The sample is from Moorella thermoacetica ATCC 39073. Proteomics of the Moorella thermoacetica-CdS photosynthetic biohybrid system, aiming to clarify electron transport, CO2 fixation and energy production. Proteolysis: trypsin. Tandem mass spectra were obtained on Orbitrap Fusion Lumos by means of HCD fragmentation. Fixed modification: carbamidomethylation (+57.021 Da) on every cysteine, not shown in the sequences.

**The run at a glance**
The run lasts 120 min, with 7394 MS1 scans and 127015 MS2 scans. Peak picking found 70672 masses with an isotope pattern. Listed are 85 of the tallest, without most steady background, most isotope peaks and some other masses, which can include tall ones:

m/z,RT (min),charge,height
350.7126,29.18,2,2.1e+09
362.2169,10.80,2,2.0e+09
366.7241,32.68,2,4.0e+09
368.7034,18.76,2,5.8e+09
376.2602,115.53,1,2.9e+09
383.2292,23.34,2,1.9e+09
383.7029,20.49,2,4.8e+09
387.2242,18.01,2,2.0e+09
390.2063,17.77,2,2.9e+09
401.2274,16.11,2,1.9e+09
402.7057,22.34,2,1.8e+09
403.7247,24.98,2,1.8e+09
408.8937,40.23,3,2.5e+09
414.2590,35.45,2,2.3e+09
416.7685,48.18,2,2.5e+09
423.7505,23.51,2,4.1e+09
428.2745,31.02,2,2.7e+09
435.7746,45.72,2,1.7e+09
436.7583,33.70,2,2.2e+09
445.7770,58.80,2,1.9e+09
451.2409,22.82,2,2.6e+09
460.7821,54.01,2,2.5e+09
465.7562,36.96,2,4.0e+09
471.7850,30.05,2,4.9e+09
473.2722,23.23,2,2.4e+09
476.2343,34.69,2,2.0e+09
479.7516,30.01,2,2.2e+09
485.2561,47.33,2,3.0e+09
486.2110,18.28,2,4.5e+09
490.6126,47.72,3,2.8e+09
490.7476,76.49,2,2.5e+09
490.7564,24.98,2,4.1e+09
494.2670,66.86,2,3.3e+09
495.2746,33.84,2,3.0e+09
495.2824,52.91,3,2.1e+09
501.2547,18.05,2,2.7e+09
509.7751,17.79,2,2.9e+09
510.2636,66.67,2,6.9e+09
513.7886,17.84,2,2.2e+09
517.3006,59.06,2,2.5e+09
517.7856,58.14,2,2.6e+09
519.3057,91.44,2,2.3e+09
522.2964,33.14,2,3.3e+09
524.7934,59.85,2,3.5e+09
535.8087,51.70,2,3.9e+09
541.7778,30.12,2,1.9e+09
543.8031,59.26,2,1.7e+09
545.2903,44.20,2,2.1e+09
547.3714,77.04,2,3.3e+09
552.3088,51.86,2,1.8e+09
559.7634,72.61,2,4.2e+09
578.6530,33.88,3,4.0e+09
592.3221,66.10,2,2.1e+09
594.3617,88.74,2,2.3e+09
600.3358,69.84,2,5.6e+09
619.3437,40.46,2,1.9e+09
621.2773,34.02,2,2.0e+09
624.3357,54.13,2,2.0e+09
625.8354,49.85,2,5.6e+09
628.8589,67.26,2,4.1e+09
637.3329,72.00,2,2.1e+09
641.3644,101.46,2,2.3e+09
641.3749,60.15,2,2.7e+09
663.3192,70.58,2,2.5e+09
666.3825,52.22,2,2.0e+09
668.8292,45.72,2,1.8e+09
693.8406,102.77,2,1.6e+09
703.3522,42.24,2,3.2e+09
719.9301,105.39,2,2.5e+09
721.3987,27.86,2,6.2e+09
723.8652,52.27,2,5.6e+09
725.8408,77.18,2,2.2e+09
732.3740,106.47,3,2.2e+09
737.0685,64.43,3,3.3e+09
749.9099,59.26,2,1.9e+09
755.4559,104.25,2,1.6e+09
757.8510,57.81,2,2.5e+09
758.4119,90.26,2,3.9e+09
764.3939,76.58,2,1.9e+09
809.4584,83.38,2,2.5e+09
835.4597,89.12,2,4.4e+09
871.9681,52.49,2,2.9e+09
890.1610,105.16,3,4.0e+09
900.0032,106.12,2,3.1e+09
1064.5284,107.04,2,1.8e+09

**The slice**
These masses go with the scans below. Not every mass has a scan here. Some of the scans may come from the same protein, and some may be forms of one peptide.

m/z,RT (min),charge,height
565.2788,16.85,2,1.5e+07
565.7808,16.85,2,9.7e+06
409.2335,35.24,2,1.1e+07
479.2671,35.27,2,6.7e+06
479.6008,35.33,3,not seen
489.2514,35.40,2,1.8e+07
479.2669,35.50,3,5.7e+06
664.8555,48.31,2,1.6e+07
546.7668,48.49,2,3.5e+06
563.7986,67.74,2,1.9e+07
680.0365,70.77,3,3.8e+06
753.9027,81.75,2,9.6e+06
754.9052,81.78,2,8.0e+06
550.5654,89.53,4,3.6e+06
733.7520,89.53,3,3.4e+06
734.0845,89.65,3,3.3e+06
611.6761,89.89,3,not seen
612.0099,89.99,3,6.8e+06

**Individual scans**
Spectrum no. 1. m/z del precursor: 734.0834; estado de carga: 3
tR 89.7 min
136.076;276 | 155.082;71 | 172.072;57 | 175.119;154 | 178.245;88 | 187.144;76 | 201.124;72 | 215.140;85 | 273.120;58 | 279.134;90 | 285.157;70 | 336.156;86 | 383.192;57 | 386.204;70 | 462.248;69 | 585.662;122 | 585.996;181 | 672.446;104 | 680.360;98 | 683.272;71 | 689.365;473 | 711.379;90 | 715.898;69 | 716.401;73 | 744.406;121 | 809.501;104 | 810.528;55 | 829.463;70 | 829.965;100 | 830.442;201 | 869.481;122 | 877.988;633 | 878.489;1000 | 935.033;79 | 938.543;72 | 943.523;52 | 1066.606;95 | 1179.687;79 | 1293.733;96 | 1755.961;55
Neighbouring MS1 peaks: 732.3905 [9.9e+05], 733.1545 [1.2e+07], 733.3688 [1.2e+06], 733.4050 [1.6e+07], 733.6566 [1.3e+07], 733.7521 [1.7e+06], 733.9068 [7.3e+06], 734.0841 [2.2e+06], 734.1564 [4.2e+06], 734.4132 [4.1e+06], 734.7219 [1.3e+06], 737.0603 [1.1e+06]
Fragment ions:
  175.119 y_1
  830.442 y_8
  943.523 y_9
  1066.606 b_10-NH3
Putative peptide: KRPVILSTGMATLGEVEGALR isolated at M+2
Match confidence: 0.60
Protein: N-acetylneuraminate synthase (Moth_0756, Q2RKG5), if the peptide is right

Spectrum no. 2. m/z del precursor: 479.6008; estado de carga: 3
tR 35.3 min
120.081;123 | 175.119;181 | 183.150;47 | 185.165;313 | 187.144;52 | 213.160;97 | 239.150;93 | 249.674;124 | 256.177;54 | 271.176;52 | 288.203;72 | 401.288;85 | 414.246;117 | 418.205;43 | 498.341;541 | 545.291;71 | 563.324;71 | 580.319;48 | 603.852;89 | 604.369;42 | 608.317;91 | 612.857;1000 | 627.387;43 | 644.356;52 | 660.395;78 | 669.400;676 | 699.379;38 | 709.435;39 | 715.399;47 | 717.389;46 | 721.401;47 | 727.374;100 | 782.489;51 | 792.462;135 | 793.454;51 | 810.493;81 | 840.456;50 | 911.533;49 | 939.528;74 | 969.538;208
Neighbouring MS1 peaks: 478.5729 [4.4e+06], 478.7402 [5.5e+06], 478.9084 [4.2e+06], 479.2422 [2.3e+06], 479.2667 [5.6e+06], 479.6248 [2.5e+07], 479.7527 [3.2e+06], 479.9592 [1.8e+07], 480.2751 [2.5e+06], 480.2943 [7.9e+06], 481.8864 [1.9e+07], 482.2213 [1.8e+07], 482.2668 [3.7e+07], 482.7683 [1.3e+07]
Fragment ions:
  175.119 y_1
  414.246 y_4
  545.291 y_5
  644.356 y_6
  715.399 y_7
  608.317 b_6
  721.401 b_7
  580.319 a_6
Putative peptide: RPAPGELAVMPAAR isolated at M+1
Match confidence: 0.90
Protein: N-acetylneuraminate synthase (Moth_0756, Q2RKG5)

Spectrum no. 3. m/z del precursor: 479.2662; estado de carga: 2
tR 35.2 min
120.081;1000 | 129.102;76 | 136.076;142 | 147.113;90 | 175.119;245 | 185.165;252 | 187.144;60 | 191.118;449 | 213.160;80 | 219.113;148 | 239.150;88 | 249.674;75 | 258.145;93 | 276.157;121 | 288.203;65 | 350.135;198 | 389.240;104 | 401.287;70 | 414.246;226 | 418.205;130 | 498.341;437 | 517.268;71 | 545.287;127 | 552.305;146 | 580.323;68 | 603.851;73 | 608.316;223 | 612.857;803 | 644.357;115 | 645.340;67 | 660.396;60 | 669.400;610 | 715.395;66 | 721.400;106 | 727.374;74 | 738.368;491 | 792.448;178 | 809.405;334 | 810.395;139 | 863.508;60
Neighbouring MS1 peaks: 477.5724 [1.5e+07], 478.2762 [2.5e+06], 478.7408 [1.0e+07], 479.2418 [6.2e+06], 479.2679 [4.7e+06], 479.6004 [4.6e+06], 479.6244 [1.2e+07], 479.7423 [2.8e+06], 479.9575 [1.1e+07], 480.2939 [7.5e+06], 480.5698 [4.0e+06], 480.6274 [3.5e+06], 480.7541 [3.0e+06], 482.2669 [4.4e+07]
Fragment ions:
  175.119 y_1
  414.246 y_4
  545.287 y_5
  644.357 y_6
  715.395 y_7
Putative peptide: ELAVMPAAR
Match confidence: 0.85
Protein: N-acetylneuraminate synthase (Moth_0756, Q2RKG5)

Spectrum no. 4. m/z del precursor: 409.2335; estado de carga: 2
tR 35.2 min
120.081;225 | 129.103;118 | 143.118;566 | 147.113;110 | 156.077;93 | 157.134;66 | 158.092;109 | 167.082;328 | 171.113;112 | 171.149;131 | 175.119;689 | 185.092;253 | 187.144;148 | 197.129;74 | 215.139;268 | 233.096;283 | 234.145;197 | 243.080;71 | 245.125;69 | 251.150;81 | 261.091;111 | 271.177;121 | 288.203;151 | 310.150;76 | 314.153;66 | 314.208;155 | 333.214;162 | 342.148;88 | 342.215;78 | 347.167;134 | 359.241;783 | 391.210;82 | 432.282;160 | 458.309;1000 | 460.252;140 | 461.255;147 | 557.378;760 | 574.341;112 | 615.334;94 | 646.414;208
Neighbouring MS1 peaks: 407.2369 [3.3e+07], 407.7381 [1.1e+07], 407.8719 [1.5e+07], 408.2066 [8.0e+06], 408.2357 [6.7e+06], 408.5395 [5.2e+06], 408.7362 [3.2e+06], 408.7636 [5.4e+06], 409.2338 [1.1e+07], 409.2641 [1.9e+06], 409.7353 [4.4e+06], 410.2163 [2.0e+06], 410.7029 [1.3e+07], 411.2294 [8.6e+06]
Fragment ions:
  175.119 y_1
  288.203 y_2
  359.241 y_3
  458.309 y_4
  557.378 y_5
  261.091 b_2
  158.092 y_1-NH3
  271.177 y_2-NH3
  342.215 y_3-NH3
  243.080 b_2-H2O
  342.148 b_3-H2O
  233.096 a_2
  143.118 internal VA-CO
  171.113 internal VA
Putative peptide: EMVVAIR
Match confidence: 0.99
Protein: N-acetylneuraminate synthase (Moth_0756, Q2RKG5)

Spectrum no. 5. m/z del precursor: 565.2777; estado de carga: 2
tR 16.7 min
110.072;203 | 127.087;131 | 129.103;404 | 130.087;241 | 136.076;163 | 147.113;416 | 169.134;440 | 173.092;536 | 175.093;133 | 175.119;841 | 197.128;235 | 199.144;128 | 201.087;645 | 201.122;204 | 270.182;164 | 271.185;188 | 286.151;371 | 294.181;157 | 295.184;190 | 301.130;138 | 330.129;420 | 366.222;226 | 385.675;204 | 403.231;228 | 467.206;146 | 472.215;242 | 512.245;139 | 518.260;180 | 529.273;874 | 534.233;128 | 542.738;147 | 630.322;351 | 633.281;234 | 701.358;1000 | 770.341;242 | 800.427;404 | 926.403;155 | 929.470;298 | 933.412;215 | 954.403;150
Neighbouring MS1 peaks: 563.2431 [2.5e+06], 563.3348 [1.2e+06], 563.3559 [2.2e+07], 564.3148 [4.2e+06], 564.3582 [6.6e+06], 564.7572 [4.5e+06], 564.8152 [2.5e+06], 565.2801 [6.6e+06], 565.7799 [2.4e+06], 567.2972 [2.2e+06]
Fragment ions:
  175.119 y_1
  529.273 y_5
  630.322 y_6
  701.358 y_7
  800.427 y_8
  929.470 y_9
  201.087 b_2
  330.129 b_3
  286.151 y_2-H2O
  512.245 y_5-NH3
  173.092 a_2
Putative peptide: AEEVATPGAER
Match confidence: 0.99
Protein: N-acetylneuraminate synthase (Moth_0756, Q2RKG5)

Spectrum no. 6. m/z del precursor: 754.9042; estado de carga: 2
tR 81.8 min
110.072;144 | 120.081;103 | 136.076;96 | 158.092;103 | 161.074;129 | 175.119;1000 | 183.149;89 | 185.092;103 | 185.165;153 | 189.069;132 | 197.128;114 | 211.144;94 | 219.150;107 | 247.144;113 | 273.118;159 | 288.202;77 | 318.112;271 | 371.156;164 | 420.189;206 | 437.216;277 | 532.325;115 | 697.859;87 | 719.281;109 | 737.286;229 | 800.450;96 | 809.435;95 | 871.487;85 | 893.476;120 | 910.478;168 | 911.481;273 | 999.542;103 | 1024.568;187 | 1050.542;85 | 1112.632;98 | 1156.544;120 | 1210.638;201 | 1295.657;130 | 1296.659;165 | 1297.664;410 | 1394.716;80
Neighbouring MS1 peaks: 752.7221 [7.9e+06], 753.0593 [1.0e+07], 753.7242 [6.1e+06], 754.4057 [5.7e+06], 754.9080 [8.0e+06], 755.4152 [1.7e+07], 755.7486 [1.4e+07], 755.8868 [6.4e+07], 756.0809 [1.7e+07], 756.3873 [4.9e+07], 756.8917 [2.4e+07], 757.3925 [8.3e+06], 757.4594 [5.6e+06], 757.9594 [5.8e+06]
Fragment ions:
  175.119 y_1
  288.202 y_2
  532.325 y_4
  809.435 y_6
  910.478 y_7
  1296.659 y_11
  211.144 b_2
  158.092 y_1-NH3
  183.149 a_2
  371.156 internal PSGE
  120.081 imm. F
  136.076 imm. Y
  911.481 y_7 isotope
  1297.664 y_11 isotope
Putative peptide: IPSGEITNYPFLR isolated at M+2
Match confidence: 0.99
Protein: N-acetylneuraminate synthase (Moth_0756, Q2RKG5)

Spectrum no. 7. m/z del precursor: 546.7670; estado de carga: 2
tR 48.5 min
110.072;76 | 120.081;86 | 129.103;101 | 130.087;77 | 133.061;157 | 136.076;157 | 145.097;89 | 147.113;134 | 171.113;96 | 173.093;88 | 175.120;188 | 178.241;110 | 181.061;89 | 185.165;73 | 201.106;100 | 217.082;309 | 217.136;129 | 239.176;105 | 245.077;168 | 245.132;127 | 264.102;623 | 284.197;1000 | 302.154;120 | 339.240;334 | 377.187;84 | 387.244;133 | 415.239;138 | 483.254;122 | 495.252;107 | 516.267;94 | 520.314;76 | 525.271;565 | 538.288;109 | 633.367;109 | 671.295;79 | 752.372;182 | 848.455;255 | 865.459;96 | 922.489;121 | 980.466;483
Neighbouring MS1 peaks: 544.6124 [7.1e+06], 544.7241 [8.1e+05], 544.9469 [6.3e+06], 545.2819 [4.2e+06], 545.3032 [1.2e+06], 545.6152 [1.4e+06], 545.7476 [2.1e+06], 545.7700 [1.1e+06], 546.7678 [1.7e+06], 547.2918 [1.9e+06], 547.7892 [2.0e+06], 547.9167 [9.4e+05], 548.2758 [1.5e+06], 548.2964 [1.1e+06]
Fragment ions:
  147.113 y_1
  633.367 y_5
  848.455 y_7
  245.077 b_2
  129.103 y_1-H2O
  130.087 y_1-NH3
  217.082 a_2
Putative peptide: DESQLEMIK
Match confidence: 0.60
Protein: N-acetylneuraminate synthase (Moth_0756, Q2RKG5), if the peptide is right

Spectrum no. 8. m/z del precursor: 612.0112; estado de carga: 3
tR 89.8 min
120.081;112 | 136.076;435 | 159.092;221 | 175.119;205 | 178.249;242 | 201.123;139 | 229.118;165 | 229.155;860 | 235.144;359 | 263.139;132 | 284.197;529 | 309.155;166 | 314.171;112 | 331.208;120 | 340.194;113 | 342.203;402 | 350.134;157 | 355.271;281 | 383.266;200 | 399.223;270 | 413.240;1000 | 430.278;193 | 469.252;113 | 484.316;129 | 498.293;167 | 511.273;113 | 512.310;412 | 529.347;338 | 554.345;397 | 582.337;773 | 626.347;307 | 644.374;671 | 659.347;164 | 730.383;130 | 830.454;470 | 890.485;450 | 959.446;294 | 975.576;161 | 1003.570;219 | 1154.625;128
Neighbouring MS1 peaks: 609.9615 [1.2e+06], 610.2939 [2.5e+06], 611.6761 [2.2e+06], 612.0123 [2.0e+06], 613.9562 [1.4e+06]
Fragment ions:
  175.119 y_1
  331.208 y_3
  430.278 y_4
  529.347 y_5
  644.374 y_6
  830.454 y_7
  1154.625 y_10
  626.347 y_11(2+)
  469.252 b_5
  582.337 b_6
  340.194 b_7(2+)
  890.485 b_9
  1003.570 b_10
  554.345 a_6
  975.576 a_10
  309.155 internal PPN
  314.171 internal DVV
  413.240 internal DVVV
  159.092 imm. W
Putative peptide: RPGTGIPPNLWDVVVGR isolated at M+1
Match confidence: 0.99
Protein: N-acetylneuraminate synthase (Moth_0756, Q2RKG5)

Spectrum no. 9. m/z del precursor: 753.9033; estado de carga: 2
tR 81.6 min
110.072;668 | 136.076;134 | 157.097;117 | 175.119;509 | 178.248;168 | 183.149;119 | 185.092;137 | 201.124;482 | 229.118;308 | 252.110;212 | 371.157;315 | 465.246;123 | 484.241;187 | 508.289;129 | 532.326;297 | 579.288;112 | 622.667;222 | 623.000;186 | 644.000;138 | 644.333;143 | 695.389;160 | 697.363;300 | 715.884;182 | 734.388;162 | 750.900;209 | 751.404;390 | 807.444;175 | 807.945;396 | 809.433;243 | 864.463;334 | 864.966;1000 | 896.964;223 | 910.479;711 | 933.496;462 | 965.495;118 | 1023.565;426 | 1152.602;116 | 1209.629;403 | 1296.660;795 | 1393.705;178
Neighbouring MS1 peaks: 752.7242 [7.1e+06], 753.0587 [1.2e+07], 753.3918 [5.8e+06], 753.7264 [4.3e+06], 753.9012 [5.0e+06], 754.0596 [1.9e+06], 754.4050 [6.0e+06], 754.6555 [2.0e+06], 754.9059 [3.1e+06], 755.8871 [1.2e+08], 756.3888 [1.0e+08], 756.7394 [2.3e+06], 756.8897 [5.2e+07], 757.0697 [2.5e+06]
Fragment ions:
  175.119 y_1
  532.326 y_4
  695.389 y_5
  809.433 y_6
  910.479 y_7
  1023.565 y_8
  1152.602 y_9
  1209.629 y_10
  1296.660 y_11
  1393.705 y_12
  697.363 y_12(2+)
  484.241 b_5
  183.149 a_2
  371.157 internal PSGE
  136.076 imm. Y
Putative peptide: IPSGEITNYPFLR
Match confidence: 0.99
Protein: N-acetylneuraminate synthase (Moth_0756, Q2RKG5)
Probable second peptide in the scan: DLVHNLAM(+15.99)QVAASRPEYVAR (3+), giving b_2 229.118, b_4 465.246, y_4 508.289, b_5 579.288, y_6 734.388

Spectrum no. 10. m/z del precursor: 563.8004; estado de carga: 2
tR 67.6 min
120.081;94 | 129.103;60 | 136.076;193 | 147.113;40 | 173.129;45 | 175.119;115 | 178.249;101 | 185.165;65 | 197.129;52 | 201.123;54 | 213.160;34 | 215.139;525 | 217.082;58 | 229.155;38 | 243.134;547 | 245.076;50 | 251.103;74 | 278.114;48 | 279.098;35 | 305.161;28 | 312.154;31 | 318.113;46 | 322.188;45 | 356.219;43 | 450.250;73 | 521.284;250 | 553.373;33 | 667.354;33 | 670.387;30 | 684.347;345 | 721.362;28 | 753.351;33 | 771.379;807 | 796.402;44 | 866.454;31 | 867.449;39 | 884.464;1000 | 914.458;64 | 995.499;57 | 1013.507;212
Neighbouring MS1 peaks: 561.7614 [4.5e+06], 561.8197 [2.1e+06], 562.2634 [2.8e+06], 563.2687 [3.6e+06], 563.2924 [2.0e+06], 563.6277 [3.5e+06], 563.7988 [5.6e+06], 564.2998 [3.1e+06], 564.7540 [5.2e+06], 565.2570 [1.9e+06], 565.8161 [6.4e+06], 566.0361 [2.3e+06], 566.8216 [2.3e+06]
Fragment ions:
  175.119 y_1
  322.188 y_2
  450.250 y_3
  521.284 y_4
  684.347 y_5
  771.379 y_6
  884.464 y_7
  1013.507 y_8
  243.134 b_2
  356.219 b_3
  305.161 y_2-NH3
  866.454 y_7-H2O
  995.499 y_8-H2O
  215.139 a_2
  173.129 internal LS-CO
  201.123 internal LS
  251.103 internal SY
  120.081 imm. F
  136.076 imm. Y
Putative peptide: LELSYAQFR
Match confidence: 0.99
Protein: N-acetylneuraminate synthase (Moth_0756, Q2RKG5)

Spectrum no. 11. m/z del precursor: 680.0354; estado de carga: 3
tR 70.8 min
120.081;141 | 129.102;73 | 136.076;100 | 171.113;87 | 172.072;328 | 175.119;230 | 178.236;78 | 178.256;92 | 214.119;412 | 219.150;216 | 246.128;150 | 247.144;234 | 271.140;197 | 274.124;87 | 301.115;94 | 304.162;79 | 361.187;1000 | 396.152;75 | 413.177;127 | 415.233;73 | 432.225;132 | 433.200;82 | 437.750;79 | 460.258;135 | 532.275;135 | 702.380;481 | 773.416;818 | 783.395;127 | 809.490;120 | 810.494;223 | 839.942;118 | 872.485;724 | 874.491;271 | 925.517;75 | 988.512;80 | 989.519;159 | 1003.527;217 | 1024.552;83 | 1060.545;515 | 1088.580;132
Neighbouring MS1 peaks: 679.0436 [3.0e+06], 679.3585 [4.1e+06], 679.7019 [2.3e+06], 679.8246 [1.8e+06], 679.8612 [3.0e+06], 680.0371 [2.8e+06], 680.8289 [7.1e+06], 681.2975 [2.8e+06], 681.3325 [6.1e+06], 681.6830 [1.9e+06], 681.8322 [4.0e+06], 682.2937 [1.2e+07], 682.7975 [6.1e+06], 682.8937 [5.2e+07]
Fragment ions:
  175.119 y_1
  304.162 y_2
  460.258 y_3
  120.081 imm. F
Putative peptide: KHFTRPGAAALLDEARER
Match confidence: 0.15
Alternative assignments: VFIIAEAGVNHNGDLQ(+0.98)LAR [0.15]; VFIIAEAGVNHNGDLQLAR isolated at M+1 [0.05]

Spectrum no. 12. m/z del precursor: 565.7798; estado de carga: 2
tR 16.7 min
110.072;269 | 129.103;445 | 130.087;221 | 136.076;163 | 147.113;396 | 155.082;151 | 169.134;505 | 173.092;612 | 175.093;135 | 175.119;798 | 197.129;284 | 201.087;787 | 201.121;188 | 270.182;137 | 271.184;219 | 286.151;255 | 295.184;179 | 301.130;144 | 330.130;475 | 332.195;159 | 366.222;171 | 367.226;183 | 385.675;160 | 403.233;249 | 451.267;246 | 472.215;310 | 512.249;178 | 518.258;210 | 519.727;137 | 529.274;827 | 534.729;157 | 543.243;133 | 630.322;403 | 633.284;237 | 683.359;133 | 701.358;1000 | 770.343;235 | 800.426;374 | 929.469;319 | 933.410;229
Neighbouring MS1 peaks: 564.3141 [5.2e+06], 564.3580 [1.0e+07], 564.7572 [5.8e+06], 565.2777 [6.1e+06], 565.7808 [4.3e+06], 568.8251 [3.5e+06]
Fragment ions:
  175.119 y_1
  529.274 y_5
  630.322 y_6
  701.358 y_7
  800.426 y_8
  929.469 y_9
  201.087 b_2
  330.130 b_3
  286.151 y_2-H2O
  512.249 y_5-NH3
  173.092 a_2
  155.082 internal PG
Putative peptide: AEEVATPGAER isolated at M+1
Match confidence: 0.99
Protein: N-acetylneuraminate synthase (Moth_0756, Q2RKG5)

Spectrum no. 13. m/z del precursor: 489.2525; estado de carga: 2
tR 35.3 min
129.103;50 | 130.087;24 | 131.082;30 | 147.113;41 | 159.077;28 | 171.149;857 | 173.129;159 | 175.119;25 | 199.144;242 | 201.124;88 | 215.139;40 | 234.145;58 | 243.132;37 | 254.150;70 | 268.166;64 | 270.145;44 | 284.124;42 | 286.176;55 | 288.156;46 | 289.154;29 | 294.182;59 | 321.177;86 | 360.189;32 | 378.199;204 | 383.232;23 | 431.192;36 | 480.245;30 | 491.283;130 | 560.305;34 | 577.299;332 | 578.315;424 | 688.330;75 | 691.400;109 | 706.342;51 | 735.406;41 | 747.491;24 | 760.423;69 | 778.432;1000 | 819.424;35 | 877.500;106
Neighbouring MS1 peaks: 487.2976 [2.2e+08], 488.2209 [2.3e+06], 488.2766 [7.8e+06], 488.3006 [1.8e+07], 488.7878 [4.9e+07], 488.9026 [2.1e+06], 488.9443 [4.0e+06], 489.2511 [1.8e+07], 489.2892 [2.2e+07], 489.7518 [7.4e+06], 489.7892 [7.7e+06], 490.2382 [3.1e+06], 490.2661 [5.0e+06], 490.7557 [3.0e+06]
Fragment ions:
  147.113 y_1
  294.182 y_2
  480.245 y_4
  577.299 y_5
  289.154 y_5(2+)
  706.342 y_6
  819.424 y_7
  159.077 b_2
  129.103 y_1-H2O
  130.087 y_1-NH3
  688.330 y_6-H2O
  254.150 b_3-H2O
  131.082 a_2
Putative peptide: ASLEPGEFK
Match confidence: 0.99
Protein: N-acetylneuraminate synthase (Moth_0756, Q2RKG5)
Probable second peptide in the scan: VVSISLGSSK (2+), giving b_2 199.144, y_2 234.145, b_3 286.176, y_3 321.177, y_4 378.199, y_5 491.283, y_6 578.315, y_7 691.400, y_8 778.432, y_9 877.500

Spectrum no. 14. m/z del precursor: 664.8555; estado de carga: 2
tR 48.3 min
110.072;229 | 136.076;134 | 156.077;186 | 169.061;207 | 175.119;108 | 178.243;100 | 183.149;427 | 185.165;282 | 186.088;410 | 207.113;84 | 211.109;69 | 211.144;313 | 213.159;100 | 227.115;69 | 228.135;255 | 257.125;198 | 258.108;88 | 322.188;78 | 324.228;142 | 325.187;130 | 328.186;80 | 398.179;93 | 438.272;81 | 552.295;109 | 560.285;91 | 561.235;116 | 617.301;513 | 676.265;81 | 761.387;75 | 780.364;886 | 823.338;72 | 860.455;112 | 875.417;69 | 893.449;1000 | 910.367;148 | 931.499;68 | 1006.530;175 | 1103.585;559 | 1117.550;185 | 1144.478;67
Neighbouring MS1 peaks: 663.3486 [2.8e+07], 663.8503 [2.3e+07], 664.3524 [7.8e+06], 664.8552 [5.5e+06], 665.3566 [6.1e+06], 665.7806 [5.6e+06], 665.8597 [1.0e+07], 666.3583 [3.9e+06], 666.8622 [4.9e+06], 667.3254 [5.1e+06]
Fragment ions:
  213.159 b_2
  328.186 b_3
  185.165 a_2
Putative peptide: LVDAAVEAGADAVK
Match confidence: 0.60
Protein: N-acetylneuraminate synthase (Moth_0756, Q2RKG5), if the peptide is right

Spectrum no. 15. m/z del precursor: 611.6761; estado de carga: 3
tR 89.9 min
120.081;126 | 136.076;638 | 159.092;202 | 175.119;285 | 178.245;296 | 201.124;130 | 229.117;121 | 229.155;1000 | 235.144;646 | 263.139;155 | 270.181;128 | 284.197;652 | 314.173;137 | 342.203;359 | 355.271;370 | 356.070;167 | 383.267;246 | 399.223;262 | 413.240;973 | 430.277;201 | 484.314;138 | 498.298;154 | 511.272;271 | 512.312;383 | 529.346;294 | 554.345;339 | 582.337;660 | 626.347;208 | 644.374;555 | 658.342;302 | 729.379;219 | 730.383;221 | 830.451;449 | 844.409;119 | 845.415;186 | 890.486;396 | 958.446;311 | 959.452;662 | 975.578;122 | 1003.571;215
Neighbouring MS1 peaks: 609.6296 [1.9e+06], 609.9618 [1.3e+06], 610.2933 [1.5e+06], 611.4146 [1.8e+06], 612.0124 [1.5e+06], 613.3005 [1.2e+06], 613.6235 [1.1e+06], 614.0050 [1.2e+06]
Fragment ions:
  175.119 y_1
  430.277 y_4
  529.346 y_5
  644.374 y_6
  830.451 y_7
  626.347 y_11(2+)
  582.337 b_6
  890.486 b_9
  1003.571 b_10
  554.345 a_6
  975.578 a_10
  314.173 internal DVV
  413.240 internal DVVV
  159.092 imm. W
Putative peptide: RPGTGIPPNLWDVVVGR
Match confidence: 0.90
Protein: N-acetylneuraminate synthase (Moth_0756, Q2RKG5)

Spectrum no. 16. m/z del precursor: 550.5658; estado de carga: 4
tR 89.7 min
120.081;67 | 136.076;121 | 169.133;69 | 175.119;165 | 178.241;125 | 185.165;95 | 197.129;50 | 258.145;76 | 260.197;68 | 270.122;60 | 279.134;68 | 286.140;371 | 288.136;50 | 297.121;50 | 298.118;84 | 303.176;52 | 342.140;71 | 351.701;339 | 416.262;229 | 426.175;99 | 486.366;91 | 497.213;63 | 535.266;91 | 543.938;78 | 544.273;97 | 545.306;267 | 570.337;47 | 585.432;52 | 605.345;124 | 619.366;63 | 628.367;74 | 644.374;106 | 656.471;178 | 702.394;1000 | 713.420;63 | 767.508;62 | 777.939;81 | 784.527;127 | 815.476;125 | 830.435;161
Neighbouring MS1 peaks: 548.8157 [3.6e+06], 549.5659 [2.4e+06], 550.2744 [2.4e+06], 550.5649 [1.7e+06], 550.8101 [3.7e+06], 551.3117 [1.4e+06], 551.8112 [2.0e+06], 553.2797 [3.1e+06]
Fragment ions:
  175.119 y_1
  416.262 y_4
  545.306 y_5
  644.374 y_6
  830.435 y_8
  628.367 b_12(2+)
  713.420 b_14(2+)
  777.939 b_15(2+)
  619.366 b_12-H2O(2+)
  286.140 internal GEV
Putative peptide: KRPVILSTGMATLGEVEGALR isolated at M+1
Match confidence: 0.90
Protein: N-acetylneuraminate synthase (Moth_0756, Q2RKG5)

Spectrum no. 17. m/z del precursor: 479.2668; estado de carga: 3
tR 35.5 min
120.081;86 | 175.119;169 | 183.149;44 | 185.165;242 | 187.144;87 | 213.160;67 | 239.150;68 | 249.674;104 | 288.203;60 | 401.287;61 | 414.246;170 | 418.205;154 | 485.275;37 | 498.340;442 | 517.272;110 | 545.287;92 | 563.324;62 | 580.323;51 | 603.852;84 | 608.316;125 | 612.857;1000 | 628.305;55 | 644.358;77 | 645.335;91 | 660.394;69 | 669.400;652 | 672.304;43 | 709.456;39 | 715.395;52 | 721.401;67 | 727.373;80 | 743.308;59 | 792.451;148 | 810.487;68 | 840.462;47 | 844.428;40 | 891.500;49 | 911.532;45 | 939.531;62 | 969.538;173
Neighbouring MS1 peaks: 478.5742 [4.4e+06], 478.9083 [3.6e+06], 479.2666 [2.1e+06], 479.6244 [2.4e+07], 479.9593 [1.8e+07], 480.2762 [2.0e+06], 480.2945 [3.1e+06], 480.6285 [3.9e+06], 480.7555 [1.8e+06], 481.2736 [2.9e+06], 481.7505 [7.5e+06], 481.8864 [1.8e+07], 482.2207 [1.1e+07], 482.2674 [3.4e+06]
Compared with scan 3, this peptide measures about 478.26 Da heavier. Recurring here: scan 3's y_1, y_4, y_5, y_6 and y_7.
Fragment ions:
  175.119 y_1
  414.246 y_4
  545.287 y_5
  644.358 y_6
  715.395 y_7
  608.316 b_6
  721.401 b_7
  891.500 b_9
  580.323 a_6
Putative peptide: RPAPGELAVMPAAR
Match confidence: 0.90
Protein: N-acetylneuraminate synthase (Moth_0756, Q2RKG5)
Probable second peptide in the scan: VLVRPSGTEPIIR (3+), giving b_2 213.160, y_2 288.203, y_3 401.287, y_4 498.340, b_8 810.487, b_9 939.531, y_9 969.538

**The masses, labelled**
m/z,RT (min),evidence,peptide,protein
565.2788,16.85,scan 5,AEEVATPGAER,N-acetylneuraminate synthase (Q2RKG5)
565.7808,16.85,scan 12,AEEVATPGAER isolated at M+1,N-acetylneuraminate synthase (Q2RKG5)
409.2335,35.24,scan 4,EMVVAIR,N-acetylneuraminate synthase (Q2RKG5)
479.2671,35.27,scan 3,ELAVMPAAR,N-acetylneuraminate synthase (Q2RKG5)
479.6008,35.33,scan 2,RPAPGELAVMPAAR isolated at M+1,N-acetylneuraminate synthase (Q2RKG5)
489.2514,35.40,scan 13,ASLEPGEFK,N-acetylneuraminate synthase (Q2RKG5)
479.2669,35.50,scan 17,RPAPGELAVMPAAR,N-acetylneuraminate synthase (Q2RKG5)
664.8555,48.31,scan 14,LVDAAVEAGADAVK (uncertain),"N-acetylneuraminate synthase (Q2RKG5), if the peptide is right"
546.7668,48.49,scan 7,DESQLEMIK (uncertain),"N-acetylneuraminate synthase (Q2RKG5), if the peptide is right"
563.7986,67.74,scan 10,LELSYAQFR,N-acetylneuraminate synthase (Q2RKG5)
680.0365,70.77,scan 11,KHFTRPGAAALLDEARER (only a guess),-
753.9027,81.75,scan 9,IPSGEITNYPFLR,N-acetylneuraminate synthase (Q2RKG5)
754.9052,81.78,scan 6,IPSGEITNYPFLR isolated at M+2,N-acetylneuraminate synthase (Q2RKG5)
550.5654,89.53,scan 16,KRPVILSTGMATLGEVEGALR isolated at M+1,N-acetylneuraminate synthase (Q2RKG5)
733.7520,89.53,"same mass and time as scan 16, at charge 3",KRPVILSTGMATLGEVEGALR isolated at M+1,N-acetylneuraminate synthase (Q2RKG5)
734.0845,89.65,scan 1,KRPVILSTGMATLGEVEGALR isolated at M+2 (uncertain),"N-acetylneuraminate synthase (Q2RKG5), if the peptide is right"
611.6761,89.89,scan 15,RPGTGIPPNLWDVVVGR,N-acetylneuraminate synthase (Q2RKG5)
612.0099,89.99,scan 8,RPGTGIPPNLWDVVVGR isolated at M+1,N-acetylneuraminate synthase (Q2RKG5)

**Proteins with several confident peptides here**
- Scans 2, 3, 4, 5, 6, 8, 9, 10, 12, 13, 15, 16 and 17: 9 peptides of N-acetylneuraminate synthase (Moth_0756, Q2RKG5). These scans cover residues 44-54, 76-84, 120-132, 138-158, 240-255, 267-280 and 304-320 of its 337 residues. Scans 1, 7 and 14 may belong here too.